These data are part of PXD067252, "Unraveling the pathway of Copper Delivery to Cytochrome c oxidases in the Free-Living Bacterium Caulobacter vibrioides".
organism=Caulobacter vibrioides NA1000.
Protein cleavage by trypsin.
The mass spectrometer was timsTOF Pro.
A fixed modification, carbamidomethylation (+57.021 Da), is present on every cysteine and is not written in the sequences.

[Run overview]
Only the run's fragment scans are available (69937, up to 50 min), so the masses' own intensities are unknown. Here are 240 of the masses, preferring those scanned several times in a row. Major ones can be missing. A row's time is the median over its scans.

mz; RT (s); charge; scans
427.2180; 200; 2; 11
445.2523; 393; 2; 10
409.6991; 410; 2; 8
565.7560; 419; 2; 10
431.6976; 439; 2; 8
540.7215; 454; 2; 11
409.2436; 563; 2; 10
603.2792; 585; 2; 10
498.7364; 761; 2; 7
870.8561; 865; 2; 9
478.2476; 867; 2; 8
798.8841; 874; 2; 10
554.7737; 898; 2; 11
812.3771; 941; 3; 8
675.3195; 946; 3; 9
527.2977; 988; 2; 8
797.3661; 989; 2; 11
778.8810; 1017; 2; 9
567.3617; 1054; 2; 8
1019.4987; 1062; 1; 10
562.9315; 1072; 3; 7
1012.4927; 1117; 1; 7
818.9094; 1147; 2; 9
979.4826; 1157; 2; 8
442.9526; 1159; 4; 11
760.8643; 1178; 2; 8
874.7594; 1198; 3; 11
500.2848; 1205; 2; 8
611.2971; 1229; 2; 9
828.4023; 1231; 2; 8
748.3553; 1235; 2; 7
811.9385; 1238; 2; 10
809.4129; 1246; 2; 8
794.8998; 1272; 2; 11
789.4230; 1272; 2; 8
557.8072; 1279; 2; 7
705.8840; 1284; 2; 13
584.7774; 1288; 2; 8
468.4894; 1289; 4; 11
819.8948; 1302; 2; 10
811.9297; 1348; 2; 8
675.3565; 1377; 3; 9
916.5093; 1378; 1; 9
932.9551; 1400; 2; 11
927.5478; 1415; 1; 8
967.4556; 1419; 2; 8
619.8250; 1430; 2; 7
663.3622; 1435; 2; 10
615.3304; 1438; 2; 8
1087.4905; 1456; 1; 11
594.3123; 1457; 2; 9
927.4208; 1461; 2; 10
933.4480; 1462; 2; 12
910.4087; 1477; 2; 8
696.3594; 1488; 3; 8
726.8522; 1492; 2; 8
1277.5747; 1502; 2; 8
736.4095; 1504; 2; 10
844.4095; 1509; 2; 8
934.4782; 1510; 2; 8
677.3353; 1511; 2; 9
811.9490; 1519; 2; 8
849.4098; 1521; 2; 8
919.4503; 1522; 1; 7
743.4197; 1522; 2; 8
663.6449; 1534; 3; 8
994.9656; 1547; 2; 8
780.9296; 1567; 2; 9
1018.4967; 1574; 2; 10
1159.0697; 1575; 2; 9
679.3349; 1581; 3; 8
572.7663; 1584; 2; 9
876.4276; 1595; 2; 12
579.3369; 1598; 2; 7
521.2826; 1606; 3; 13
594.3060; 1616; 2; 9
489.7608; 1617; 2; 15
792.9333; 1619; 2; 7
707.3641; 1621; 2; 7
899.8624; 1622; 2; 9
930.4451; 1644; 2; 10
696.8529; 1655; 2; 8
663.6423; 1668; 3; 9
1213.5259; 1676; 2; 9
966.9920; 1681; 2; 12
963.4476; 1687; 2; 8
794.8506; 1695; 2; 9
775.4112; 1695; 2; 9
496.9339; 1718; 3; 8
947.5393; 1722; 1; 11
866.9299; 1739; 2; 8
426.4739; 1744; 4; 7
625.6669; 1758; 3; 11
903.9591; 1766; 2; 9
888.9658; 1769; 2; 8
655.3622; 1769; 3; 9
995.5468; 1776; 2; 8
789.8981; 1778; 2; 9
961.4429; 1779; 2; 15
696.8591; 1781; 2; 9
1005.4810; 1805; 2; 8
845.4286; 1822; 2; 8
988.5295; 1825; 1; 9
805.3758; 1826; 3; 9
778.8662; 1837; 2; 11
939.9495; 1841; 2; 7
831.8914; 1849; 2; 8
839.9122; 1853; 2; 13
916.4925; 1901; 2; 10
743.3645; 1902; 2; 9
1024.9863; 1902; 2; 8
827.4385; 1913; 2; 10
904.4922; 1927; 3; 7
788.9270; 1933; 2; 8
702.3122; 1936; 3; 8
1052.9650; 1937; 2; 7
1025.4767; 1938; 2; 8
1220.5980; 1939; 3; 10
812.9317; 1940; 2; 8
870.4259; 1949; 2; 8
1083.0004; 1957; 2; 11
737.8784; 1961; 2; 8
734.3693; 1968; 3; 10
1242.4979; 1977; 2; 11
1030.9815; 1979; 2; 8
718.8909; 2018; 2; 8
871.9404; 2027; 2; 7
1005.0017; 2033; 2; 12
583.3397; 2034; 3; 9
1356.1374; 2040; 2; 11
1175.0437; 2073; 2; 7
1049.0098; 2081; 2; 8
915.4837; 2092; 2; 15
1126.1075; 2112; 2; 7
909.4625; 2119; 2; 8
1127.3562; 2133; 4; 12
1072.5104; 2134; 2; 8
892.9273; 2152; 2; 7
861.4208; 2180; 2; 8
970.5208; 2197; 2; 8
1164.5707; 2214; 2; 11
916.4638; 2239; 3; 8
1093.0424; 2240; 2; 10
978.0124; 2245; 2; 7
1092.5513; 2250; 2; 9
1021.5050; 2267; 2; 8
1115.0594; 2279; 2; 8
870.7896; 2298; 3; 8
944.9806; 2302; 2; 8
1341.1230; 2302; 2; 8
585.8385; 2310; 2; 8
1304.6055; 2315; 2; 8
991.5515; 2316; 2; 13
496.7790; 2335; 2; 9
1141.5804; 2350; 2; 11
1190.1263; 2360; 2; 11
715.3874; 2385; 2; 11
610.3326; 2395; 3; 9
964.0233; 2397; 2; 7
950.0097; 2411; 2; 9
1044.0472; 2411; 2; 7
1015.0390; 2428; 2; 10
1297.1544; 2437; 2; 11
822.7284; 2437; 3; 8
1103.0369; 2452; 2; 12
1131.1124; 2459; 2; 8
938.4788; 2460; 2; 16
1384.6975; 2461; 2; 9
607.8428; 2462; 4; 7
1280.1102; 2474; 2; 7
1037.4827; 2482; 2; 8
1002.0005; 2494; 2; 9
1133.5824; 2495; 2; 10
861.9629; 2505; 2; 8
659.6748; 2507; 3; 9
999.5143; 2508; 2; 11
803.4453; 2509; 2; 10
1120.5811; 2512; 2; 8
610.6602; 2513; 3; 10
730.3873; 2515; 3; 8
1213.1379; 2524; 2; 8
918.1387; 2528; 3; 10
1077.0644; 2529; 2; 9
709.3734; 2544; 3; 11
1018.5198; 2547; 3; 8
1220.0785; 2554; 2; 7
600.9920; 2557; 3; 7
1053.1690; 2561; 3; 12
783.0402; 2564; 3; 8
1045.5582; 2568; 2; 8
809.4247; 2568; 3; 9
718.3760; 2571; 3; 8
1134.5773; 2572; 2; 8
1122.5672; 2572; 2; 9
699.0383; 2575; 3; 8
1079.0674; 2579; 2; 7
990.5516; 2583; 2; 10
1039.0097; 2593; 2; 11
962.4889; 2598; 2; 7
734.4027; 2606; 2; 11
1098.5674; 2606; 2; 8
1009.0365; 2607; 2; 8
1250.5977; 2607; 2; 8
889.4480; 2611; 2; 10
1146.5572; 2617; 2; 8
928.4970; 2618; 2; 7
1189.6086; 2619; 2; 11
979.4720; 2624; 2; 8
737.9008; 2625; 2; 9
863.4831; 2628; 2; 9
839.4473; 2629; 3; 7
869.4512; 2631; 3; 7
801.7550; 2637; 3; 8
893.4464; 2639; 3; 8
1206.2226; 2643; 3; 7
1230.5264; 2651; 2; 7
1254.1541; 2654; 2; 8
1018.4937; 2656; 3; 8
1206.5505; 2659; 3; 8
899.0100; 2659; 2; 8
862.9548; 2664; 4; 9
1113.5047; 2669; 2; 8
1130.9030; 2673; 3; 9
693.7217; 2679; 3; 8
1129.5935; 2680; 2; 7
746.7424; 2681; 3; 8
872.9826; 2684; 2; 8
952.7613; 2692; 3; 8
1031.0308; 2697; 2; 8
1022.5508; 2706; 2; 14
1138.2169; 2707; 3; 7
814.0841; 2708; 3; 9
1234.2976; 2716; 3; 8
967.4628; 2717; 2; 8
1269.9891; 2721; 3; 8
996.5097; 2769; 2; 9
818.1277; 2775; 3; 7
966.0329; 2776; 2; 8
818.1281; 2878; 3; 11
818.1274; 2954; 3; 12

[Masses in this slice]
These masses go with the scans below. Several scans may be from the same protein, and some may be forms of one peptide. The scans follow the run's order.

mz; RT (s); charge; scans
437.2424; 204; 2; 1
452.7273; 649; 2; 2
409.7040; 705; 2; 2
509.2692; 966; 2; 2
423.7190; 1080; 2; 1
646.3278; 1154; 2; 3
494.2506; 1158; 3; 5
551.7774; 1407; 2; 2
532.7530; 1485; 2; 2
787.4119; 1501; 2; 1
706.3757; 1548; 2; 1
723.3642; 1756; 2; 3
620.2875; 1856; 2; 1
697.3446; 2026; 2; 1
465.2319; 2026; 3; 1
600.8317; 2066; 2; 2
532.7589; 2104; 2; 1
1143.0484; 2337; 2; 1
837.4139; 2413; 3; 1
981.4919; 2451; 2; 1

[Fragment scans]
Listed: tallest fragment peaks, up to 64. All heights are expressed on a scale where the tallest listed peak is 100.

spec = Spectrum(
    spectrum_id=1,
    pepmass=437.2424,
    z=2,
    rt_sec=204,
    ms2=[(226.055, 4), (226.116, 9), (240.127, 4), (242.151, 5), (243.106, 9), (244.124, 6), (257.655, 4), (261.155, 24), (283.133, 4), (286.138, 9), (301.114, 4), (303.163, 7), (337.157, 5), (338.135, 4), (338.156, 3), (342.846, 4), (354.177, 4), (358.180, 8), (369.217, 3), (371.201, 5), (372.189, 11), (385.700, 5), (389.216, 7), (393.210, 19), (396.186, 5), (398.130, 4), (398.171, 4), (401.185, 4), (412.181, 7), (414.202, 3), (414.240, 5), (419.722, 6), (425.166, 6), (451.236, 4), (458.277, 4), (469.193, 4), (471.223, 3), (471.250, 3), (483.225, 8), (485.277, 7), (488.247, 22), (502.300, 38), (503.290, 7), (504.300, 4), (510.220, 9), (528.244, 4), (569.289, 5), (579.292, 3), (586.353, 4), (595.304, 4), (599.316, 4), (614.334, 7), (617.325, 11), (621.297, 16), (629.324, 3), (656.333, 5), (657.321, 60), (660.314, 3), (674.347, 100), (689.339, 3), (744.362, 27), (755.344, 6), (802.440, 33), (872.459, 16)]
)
Possible peptides:
1. AKGDLQNK (confidence 99%)
Ion assignments: 674.35 [y6], 657.32 [y6-NH3], 502.30 [y4], 802.44 [y7], 261.16 [y2], 393.21 [y7-NH3²⁺], 617.33 [y5], 372.19 [b4], 286.14 [GDL internal], 485.28 [b5], 389.22 [y3], 242.15 [LQ internal], 656.33 [y6-H2O], 354.18 [b4-H2O], 599.32 [y5-H2O], 471.22 [DLQN internal], 414.20 [GDLQ internal]

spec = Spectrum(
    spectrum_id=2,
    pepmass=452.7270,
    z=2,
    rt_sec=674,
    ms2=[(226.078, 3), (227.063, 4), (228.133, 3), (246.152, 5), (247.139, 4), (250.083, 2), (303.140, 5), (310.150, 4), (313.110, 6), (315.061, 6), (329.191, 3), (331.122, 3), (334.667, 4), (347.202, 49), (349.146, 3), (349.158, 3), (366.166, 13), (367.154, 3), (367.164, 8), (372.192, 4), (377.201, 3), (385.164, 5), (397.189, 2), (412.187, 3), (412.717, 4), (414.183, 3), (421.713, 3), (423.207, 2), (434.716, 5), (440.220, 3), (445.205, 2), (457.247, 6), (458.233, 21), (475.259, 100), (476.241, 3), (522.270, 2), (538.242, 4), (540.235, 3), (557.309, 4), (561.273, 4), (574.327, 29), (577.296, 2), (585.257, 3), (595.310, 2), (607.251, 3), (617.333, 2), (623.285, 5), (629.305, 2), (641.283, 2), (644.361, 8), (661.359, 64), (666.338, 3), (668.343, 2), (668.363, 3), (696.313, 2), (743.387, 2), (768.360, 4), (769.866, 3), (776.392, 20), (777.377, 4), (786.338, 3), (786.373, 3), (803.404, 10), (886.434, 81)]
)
Possible peptides:
1. QDSVQTAR (confidence 99%)
Ion assignments: 475.26 [y4], 661.36 [y6], 347.20 [y3], 574.33 [y5], 458.23 [y4-NH3], 776.39 [y7], 457.25 [y4-H2O], 313.11 [b3-H2O], 246.15 [y2], 227.06 [b2-NH3], 329.19 [y3-H2O], 228.13 [VQ internal], 331.12 [b3], 226.08 [b2-H2O], 540.24 [b5-H2O], 641.28 [b6-H2O]

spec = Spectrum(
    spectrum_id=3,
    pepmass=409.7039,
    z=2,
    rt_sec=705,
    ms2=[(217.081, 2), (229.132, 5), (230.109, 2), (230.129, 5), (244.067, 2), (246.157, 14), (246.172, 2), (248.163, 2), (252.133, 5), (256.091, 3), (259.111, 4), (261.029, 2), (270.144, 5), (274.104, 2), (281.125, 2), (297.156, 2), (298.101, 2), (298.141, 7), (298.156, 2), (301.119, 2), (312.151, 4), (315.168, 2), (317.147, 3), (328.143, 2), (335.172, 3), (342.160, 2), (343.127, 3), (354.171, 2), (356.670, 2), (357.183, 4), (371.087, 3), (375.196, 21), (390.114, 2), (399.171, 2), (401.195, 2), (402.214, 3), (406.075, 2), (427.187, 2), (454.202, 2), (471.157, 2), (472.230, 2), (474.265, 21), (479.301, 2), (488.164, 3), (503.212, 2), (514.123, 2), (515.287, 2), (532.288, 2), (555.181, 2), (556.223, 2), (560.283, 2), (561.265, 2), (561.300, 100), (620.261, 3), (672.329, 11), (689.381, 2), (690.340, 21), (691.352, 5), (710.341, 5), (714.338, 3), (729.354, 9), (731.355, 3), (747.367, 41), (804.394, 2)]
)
Possible peptides:
1. AGESVEAR (confidence 99%)
Ion assignments: 561.30 [y5], 747.37 [y7], 375.20 [y3], 474.27 [y4], 690.34 [y6], 246.16 [y2], 672.33 [y6-H2O], 729.35 [y7-H2O], 229.13 [y2-NH3], 357.18 [y3-H2O], 256.09 [GES-H2O internal], 274.10 [GES internal], 401.20 [p-NH3²⁺], 217.08 [ES internal]

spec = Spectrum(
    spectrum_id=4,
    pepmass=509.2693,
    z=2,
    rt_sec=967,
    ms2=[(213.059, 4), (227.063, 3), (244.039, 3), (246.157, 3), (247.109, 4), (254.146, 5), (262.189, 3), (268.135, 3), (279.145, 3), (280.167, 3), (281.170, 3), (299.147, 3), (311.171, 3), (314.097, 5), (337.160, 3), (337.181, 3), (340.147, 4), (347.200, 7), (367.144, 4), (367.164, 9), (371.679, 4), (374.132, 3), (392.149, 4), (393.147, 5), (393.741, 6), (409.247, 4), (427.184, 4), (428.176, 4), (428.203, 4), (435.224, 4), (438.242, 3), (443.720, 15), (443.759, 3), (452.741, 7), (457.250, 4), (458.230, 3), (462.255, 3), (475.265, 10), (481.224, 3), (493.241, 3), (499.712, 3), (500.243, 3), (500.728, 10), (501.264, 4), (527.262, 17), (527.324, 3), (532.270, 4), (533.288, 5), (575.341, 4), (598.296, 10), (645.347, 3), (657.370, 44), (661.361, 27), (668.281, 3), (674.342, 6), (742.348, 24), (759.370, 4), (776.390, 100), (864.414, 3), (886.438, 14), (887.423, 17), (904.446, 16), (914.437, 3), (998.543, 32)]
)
Against scan 2, this peptide measures about 113.08 Da heavier. Recurring here: that scan's y2, y3, y4, y6 and y7.
Possible peptides:
1. LQDSVQTAR (confidence 99%)
Ion assignments: 776.39 [y7], 661.36 [y6], 887.42 [y8-NH3], 904.45 [y8], 443.72 [y8-H2O²⁺], 886.44 [y8-H2O], 475.27 [y4], 347.20 [y3], 457.25 [y4-H2O], 427.18 [b4-NH3], 340.15 [b3-NH3], 759.37 [y7-NH3], 246.16 [y2], 458.23 [y4-NH3]

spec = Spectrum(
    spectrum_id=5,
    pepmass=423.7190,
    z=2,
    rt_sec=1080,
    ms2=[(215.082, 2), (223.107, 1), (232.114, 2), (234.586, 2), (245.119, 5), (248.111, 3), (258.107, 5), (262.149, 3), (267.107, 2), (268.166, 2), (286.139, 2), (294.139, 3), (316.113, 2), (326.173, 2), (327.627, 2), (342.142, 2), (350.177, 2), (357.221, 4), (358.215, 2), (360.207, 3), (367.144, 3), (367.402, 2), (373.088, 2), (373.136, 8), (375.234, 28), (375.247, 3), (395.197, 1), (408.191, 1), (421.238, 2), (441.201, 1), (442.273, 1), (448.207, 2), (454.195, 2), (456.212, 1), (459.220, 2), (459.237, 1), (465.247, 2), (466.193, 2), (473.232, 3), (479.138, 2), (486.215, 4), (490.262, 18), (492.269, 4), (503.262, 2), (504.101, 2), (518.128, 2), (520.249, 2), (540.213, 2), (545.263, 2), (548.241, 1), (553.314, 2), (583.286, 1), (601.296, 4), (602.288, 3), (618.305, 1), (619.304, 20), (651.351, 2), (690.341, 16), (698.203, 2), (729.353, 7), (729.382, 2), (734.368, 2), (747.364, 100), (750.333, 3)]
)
Possible peptides:
1. VGAEDLSR (confidence 99%)
Ion assignments: 747.36 [y7], 375.23 [y3], 619.30 [y5], 490.26 [y4], 690.34 [y6], 373.14 [GAED internal], 729.35 [y7-H2O], 258.11 [GAE internal], 357.22 [y3-H2O], 601.30 [y5-H2O], 473.23 [y4-NH3], 262.15 [y2], 454.20 [b5-H2O], 316.11 [AED internal]

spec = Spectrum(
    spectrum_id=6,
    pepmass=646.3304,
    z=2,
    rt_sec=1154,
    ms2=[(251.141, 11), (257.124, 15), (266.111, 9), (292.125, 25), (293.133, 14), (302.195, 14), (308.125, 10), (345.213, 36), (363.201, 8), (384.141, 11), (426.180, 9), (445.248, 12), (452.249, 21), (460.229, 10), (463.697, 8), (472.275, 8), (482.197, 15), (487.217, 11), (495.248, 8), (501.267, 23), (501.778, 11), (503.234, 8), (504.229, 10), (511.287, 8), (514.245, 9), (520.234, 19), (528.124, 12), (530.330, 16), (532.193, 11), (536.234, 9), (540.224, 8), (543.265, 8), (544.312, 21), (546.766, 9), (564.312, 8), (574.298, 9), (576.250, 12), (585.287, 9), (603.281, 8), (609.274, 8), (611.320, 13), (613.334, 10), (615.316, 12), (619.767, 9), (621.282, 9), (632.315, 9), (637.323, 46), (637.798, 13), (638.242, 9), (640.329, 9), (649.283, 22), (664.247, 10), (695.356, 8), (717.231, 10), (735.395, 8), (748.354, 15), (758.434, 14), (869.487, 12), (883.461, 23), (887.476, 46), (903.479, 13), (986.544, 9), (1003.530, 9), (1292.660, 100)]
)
Possible peptides: unassigned

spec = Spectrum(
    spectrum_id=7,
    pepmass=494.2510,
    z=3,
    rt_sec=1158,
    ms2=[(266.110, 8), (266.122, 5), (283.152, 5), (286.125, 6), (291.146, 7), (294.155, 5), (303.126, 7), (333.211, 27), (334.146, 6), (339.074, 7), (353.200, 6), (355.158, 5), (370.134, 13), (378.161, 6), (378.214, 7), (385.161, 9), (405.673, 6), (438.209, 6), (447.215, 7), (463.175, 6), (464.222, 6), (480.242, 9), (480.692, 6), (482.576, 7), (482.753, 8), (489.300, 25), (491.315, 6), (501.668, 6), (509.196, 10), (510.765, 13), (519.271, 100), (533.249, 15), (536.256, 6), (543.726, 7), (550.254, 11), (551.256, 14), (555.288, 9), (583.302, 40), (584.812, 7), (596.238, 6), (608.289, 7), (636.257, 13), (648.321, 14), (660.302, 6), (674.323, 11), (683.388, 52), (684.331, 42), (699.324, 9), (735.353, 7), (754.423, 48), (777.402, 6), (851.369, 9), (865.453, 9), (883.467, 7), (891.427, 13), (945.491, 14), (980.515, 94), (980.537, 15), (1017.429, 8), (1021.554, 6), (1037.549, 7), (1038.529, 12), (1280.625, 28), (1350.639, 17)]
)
Possible peptides: not identified

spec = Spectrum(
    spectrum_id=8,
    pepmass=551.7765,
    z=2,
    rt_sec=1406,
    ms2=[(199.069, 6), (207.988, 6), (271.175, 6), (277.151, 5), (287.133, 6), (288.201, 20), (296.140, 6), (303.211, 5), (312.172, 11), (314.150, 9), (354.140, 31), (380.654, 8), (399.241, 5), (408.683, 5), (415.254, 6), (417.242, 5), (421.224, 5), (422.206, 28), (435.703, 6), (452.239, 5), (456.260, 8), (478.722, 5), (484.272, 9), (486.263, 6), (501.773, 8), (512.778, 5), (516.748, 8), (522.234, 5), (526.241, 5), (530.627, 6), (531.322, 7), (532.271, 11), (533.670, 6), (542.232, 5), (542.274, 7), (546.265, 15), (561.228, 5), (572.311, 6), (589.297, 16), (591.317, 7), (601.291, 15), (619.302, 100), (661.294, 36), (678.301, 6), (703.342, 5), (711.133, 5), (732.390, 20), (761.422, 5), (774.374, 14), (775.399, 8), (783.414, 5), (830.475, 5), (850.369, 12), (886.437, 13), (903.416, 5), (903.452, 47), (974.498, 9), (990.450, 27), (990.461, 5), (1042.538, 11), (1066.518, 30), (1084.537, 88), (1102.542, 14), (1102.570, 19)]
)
Possible peptides:
1. QANGISDELR (confidence 99%)
Ion assignments: 619.30 [y5], 903.45 [y8], 354.14 [b4-NH3], 732.39 [y6], 288.20 [y2], 601.29 [y5-H2O], 1102.54 [p], 886.44 [y8-NH3], 532.27 [y4], 974.50 [y9], 314.15 [b3], 296.14 [b3-H2O], 271.18 [y2-NH3], 399.24 [y3-H2O], 417.24 [y3]

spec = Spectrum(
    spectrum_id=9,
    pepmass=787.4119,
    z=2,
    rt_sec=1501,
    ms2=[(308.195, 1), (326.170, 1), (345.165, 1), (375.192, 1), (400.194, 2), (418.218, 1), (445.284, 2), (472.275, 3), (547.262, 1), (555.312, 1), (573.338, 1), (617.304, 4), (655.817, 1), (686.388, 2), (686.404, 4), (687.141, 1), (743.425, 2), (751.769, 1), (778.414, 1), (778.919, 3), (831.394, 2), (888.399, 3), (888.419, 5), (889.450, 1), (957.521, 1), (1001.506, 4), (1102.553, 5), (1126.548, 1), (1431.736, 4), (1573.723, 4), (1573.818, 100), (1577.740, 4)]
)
Possible peptides:
1. KTLETIGDVAENQR (confidence 90%)
Ion assignments: 1573.82 [p], 888.42 [y8], 1102.55 [y10], 617.30 [y5], 1001.51 [y9], 686.40 [b6], 472.28 [b4], 778.92 [p-H2O²⁺ M+1], 831.39 [y7], 400.19 [y3-NH3], 743.43 [b7], 778.41 [p-H2O²⁺], 555.31 [b5-H2O], 957.52 [b9]

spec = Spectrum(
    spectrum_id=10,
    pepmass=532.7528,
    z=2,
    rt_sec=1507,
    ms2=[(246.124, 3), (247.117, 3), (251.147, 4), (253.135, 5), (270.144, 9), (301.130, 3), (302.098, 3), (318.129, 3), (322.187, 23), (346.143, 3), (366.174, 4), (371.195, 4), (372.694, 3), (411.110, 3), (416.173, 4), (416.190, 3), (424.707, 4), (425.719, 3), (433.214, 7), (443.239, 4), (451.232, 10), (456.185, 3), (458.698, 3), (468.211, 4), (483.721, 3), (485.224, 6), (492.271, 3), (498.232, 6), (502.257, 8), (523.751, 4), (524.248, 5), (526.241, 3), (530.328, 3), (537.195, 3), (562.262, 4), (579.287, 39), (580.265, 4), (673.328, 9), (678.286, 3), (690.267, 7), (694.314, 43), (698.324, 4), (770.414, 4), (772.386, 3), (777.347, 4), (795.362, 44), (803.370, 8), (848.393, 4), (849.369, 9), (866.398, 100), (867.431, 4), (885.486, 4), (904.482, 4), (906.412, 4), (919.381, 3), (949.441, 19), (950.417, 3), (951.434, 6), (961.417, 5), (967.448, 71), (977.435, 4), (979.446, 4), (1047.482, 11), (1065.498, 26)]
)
Possible peptides:
1. PTATDQEFR (confidence 99%)
Ion assignments: 866.40 [y7], 967.45 [y8], 795.36 [y6], 694.31 [y5], 579.29 [y4], 322.19 [y2], 949.44 [y8-H2O], 451.23 [y3], 270.14 [b3], 849.37 [y7-NH3], 433.21 [y3-H2O], 848.39 [y7-H2O], 468.21 [b5-H2O], 777.35 [y6-H2O], 562.26 [y4-NH3], 371.20 [b4], 523.75 [p-H2O²⁺], 950.42 [y8-NH3]

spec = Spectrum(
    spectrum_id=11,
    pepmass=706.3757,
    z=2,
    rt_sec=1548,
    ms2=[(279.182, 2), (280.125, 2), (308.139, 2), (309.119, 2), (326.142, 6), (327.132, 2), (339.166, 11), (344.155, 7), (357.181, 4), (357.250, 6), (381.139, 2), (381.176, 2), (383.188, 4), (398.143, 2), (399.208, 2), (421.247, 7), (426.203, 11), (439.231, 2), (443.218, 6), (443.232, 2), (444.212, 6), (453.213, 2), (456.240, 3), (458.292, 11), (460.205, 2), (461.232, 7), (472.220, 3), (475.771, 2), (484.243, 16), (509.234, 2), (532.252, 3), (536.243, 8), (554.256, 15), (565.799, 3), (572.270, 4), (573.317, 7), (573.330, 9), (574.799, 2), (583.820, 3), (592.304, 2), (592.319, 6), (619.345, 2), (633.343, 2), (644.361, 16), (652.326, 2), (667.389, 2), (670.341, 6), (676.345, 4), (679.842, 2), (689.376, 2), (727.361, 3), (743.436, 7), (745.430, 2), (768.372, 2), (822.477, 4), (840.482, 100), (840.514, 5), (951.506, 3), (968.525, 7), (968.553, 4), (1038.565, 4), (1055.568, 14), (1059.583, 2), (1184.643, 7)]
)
Possible peptides:
1. EVQSQPVADTPLK (confidence 99%)
Ion assignments: 840.48 [y8], 484.24 [PVADT internal], 644.36 [y6], 554.26 [b5-H2O], 1055.57 [y10], 426.20 [b4-H2O], 339.17 [b3-H2O], 458.29 [y4], 573.33 [y5], 344.16 [QSQ internal], 743.44 [y7], 592.32 [y11²⁺], 357.25 [y3], 444.21 [b4], 572.27 [b5], 357.18 [b3], 822.48 [y8-H2O], 1038.57 [y10-NH3], 968.55 [y9], 951.51 [y9-NH3], 633.34 [y12-NH3²⁺], 475.77 [y9-H2O²⁺]

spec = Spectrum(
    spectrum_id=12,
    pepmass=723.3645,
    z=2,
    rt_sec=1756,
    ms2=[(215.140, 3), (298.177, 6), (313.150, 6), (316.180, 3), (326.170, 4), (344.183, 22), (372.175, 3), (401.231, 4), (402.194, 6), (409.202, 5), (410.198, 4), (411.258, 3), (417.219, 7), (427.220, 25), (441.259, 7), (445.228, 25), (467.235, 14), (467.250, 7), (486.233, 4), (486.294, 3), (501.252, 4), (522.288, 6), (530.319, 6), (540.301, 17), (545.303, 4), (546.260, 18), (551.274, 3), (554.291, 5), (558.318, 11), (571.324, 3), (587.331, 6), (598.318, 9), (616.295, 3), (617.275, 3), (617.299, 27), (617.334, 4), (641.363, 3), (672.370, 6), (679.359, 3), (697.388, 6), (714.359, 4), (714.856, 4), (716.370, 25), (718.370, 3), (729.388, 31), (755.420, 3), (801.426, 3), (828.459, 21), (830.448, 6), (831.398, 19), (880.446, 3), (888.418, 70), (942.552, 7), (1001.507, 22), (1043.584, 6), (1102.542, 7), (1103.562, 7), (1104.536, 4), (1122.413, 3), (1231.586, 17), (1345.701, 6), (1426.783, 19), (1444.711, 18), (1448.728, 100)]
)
Relative to scan 9, this peptide measures about 128.09 Da lighter. Shared peaks include scan 9's y5, y7, y8, y9 and y10. Moved by the same mass: scan 9's b4 to 344.18 (b3 here), b6 to 558.32 (b5 here).
Possible peptides:
1. TLETIGDVAENQR (confidence 99%)
Ion assignments: 888.42 [y8], 617.30 [y5], 445.23 [b4], 427.22 [b4-H2O], 716.37 [y6], 344.18 [b3], 1001.51 [y9], 831.40 [y7], 546.26 [y4], 540.30 [b5-H2O], 1231.59 [y11], 558.32 [b5], 417.22 [y3], 1102.54 [y10], 530.32 [a5], 501.25 [y9²⁺], 326.17 [b3-H2O], 714.86 [p-NH3²⁺], 714.36 [p-H2O²⁺], 316.18 [a3], 616.30 [y11²⁺], 215.14 [b2]
Probable co-eluting peptide: TATGATIVGPAEVTR/2 at m/z 722.39, with 402.19 [b5], 672.37 [y6], 729.39 [y7], 828.46 [y8]

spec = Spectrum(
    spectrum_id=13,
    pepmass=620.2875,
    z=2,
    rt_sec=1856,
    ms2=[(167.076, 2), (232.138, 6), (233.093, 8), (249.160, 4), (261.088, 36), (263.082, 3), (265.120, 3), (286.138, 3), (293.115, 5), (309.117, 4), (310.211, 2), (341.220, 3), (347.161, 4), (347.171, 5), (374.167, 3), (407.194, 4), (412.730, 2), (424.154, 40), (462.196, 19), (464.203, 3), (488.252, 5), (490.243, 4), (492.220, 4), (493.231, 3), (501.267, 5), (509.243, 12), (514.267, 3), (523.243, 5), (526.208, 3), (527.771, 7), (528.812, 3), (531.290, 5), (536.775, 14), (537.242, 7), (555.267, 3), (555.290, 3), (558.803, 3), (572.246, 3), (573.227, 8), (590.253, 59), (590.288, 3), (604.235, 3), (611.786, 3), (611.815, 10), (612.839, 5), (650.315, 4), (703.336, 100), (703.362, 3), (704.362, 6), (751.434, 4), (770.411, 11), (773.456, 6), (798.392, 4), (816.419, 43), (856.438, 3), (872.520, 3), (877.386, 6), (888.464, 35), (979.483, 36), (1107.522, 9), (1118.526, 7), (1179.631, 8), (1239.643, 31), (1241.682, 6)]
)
Possible peptides:
1. MEYILQDDGR (confidence 99%)
Ion assignments: 703.34 [y6], 590.25 [y5], 816.42 [y7], 424.15 [b3], 261.09 [b2], 979.48 [y8], 462.20 [y4], 509.24 [a4], 233.09 [a2], 573.23 [y5-NH3], 537.24 [b4], 232.14 [y2], 293.12 [EY internal], 347.17 [y3], 490.24 [y8²⁺], 650.32 [b5], 265.12 [EY-CO internal], 611.79 [p-NH3²⁺], 572.25 [y5-H2O]

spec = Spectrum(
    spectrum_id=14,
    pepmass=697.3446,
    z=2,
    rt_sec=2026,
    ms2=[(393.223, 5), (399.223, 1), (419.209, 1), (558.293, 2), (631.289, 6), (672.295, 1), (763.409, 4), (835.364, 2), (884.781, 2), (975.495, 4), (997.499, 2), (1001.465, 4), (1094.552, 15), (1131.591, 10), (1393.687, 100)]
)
Possible peptides:
1. FDRPDAIADFAR (confidence 90%)
Ion assignments: 1393.69 [p], 1131.59 [y10], 631.29 [b5], 393.22 [y3], 763.41 [y7], 1001.47 [b9], 975.50 [y9], 419.21 [b3]

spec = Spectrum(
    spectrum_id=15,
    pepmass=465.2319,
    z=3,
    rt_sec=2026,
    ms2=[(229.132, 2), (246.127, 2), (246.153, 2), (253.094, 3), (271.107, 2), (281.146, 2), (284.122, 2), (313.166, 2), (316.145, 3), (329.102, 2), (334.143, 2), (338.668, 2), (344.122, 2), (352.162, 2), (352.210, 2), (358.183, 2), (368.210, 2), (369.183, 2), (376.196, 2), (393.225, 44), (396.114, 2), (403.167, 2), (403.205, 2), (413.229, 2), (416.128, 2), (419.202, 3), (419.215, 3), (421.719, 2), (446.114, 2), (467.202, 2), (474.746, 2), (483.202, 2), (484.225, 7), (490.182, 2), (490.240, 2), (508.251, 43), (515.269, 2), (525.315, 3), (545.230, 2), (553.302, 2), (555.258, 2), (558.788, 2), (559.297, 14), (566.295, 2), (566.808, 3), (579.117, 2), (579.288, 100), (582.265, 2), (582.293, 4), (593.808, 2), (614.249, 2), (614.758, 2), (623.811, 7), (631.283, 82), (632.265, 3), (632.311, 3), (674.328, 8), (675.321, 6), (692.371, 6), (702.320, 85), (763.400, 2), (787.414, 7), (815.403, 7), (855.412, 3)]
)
Same neutral mass as scan 14, at another charge and at about the same time. Shared peaks include that scan's b3, b5 and y3.
Possible peptides:
1. FDRPDAIADFAR (confidence 99%)
Ion assignments: 579.29 [y5], 702.32 [b6], 631.28 [b5], 393.23 [y3], 508.25 [y4], 674.33 [a6], 787.41 [a7], 815.40 [b7], 623.81 [y11²⁺], 692.37 [y6], 316.15 [b5²⁺], 419.20 [b3], 376.20 [y3-NH3], 566.30 [y10²⁺], 246.15 [y2], 490.24 [y4-H2O], 229.13 [y2-NH3], 284.12 [PDA internal]

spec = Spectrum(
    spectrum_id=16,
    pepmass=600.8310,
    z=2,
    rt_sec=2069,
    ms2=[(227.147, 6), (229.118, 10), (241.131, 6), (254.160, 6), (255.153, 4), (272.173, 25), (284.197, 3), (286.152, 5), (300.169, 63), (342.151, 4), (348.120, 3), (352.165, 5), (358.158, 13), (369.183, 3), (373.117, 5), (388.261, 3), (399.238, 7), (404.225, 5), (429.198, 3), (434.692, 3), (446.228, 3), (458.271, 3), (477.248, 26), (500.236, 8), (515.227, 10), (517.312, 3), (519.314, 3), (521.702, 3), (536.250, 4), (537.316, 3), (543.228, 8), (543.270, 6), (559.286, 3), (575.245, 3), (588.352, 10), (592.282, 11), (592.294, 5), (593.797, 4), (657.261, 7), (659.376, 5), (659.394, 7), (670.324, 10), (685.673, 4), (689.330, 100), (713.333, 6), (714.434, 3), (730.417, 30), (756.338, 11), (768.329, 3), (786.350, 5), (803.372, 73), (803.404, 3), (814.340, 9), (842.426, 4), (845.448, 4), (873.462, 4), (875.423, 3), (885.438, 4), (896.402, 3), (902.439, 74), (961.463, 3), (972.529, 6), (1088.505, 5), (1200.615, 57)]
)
Possible peptides:
1. IDEIAAALQTR (confidence 90%)
Ion assignments: 730.42 [y7], 358.16 [b3], 588.35 [y5], 229.12 [b2], 972.53 [y9], 659.38 [y6], 404.23 [y3], 517.31 [y4]

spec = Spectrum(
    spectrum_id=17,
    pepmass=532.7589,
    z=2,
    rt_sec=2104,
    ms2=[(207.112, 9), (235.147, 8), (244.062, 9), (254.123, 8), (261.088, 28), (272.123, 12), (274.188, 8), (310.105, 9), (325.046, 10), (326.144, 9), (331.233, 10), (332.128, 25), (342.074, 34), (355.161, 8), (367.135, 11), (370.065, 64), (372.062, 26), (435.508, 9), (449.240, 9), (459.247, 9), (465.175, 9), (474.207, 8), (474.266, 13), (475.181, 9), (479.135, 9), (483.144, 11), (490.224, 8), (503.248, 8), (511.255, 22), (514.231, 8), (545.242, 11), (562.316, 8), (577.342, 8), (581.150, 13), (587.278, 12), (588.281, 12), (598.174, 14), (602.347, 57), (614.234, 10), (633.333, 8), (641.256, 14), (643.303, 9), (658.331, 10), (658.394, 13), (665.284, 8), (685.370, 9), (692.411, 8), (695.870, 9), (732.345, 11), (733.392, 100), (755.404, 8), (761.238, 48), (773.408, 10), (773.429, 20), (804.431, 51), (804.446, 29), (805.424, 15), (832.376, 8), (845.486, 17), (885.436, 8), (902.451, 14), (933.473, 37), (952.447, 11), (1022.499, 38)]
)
Possible peptides:
1. MEAMAEAALK (confidence 99%)
Ion assignments: 733.39 [y7], 602.35 [y6], 804.43 [y8], 933.47 [y9], 261.09 [b2], 332.13 [b3], 272.12 [AEA internal], 331.23 [y3]

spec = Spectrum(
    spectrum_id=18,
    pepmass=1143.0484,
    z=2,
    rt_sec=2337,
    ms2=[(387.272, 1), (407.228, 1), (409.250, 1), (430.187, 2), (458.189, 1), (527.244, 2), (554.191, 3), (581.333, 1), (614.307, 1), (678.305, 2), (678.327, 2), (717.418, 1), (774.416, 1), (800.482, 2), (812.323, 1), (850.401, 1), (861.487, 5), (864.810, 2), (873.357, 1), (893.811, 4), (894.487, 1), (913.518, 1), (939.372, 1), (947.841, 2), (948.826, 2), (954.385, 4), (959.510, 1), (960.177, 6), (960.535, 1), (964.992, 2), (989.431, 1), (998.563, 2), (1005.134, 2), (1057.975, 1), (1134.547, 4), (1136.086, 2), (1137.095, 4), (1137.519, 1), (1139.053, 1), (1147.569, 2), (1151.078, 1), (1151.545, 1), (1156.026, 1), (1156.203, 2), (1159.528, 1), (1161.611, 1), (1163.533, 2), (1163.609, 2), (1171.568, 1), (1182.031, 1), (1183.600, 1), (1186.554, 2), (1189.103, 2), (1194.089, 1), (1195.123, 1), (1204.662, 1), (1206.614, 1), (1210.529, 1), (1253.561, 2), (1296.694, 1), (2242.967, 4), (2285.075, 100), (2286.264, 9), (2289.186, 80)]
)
Possible peptides:
1. NYEM[Oxidation]LSEAAGAVTASGISTVAAR (confidence 60%)
Ion assignments: 861.49 [y9], 954.39 [b8], 1134.55 [p-NH3²⁺], 554.19 [b4], 717.42 [y7]

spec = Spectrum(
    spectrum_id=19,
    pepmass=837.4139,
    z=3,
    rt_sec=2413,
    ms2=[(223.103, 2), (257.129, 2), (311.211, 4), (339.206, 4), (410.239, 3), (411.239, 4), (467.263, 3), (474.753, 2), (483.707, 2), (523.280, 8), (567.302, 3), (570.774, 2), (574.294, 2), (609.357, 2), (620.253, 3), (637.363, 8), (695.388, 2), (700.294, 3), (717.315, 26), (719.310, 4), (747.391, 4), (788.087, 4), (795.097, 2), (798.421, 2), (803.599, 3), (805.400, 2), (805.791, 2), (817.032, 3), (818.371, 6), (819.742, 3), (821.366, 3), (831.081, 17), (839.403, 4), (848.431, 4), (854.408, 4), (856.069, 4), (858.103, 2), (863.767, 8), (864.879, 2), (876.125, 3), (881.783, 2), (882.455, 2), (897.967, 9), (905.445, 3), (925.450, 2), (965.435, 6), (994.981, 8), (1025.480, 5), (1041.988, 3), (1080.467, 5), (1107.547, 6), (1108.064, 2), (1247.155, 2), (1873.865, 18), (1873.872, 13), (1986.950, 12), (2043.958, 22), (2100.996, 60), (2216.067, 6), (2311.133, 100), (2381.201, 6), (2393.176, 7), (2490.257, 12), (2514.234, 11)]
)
Possible peptides:
1. AGAPIGGIGTQSHLGLDFTPPGMCR (confidence 99%)
Ion assignments: 2311.13 [y22], 2101.00 [y20], 717.32 [y6], 2043.96 [y19], 1873.87 [y17], 1986.95 [y18], 637.36 [b8], 818.37 [y7], 965.44 [y8], 1107.55 [y21²⁺], 1080.47 [y9], 467.26 [b6], 1041.99 [y20-H2O²⁺], 700.29 [y6-NH3], 410.24 [b5], 620.25 [y5], 574.29 [b13²⁺]

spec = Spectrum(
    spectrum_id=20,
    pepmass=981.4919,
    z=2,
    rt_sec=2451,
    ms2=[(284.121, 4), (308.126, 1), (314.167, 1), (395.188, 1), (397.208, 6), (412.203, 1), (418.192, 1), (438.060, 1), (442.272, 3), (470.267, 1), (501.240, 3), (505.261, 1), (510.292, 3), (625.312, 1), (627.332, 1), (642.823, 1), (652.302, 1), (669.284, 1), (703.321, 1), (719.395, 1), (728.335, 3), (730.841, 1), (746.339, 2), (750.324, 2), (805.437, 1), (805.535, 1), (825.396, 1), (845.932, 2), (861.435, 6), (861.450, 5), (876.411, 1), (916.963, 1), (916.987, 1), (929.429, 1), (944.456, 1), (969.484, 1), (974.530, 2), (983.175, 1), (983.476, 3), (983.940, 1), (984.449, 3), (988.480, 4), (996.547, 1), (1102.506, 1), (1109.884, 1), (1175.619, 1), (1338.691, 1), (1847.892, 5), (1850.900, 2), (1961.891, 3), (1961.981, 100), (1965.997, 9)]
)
Possible peptides:
1. LPADLDYAEIGSLSNEVR (confidence 90%)
Ion assignments: 1961.98 [p], 397.21 [b4], 861.45 [y8], 988.48 [b9], 510.29 [b5], 974.53 [y9], 625.31 [b6], 876.41 [y16²⁺]

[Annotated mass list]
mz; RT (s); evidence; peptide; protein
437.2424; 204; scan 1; AKGDLQNK; CC_0938
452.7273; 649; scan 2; QDSVQTAR; tipN
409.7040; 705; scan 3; AGESVEAR; tipN
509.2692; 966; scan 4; LQDSVQTAR; tipN
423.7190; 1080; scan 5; VGAEDLSR; tipN
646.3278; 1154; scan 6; unassigned; -
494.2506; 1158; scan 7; unassigned; -
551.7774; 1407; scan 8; QANGISDELR; tipN
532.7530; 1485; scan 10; PTATDQEFR; tipN
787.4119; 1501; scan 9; KTLETIGDVAENQR; tipN
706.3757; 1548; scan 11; EVQSQPVADTPLK; Beta-xylanase (A0A0H3CBI1)
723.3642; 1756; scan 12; TLETIGDVAENQR; tipN
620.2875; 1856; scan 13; MEYILQDDGR; Beta-xylanase (A0A0H3CBI1)
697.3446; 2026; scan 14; FDRPDAIADFAR; Beta-xylanase (A0A0H3CBI1)
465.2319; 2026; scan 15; FDRPDAIADFAR; Beta-xylanase (A0A0H3CBI1)
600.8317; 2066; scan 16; IDEIAAALQTR; tipN
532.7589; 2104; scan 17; MEAMAEAALK; tipN
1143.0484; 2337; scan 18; NYEM[Oxidation]LSEAAGAVTASGISTVAAR (uncertain); tipN, if the peptide is right
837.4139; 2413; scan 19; AGAPIGGIGTQSHLGLDFTPPGMCR; Beta-xylanase (A0A0H3CBI1)
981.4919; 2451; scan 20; LPADLDYAEIGSLSNEVR; mnmG

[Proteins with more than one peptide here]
- Scans 2, 3, 4, 5, 8, 9, 10, 12, 16 and 17: 10 peptides of Polar localization protein TipN (tipN, A0A0H3C899). These scans cover residues 206-215, 362-369, 480-493, 504-521, 576-584, 715-723 and 791-801 of its 882 residues. Scan 18 may belong here too.
- Scans 11, 13, 14, 15 and 19: 4 peptides of Beta-xylanase (CCNA_03137, A0A0H3CBI1). These scans cover residues 22-34, 74-83, 86-97 and 222-246 of its 352 residues.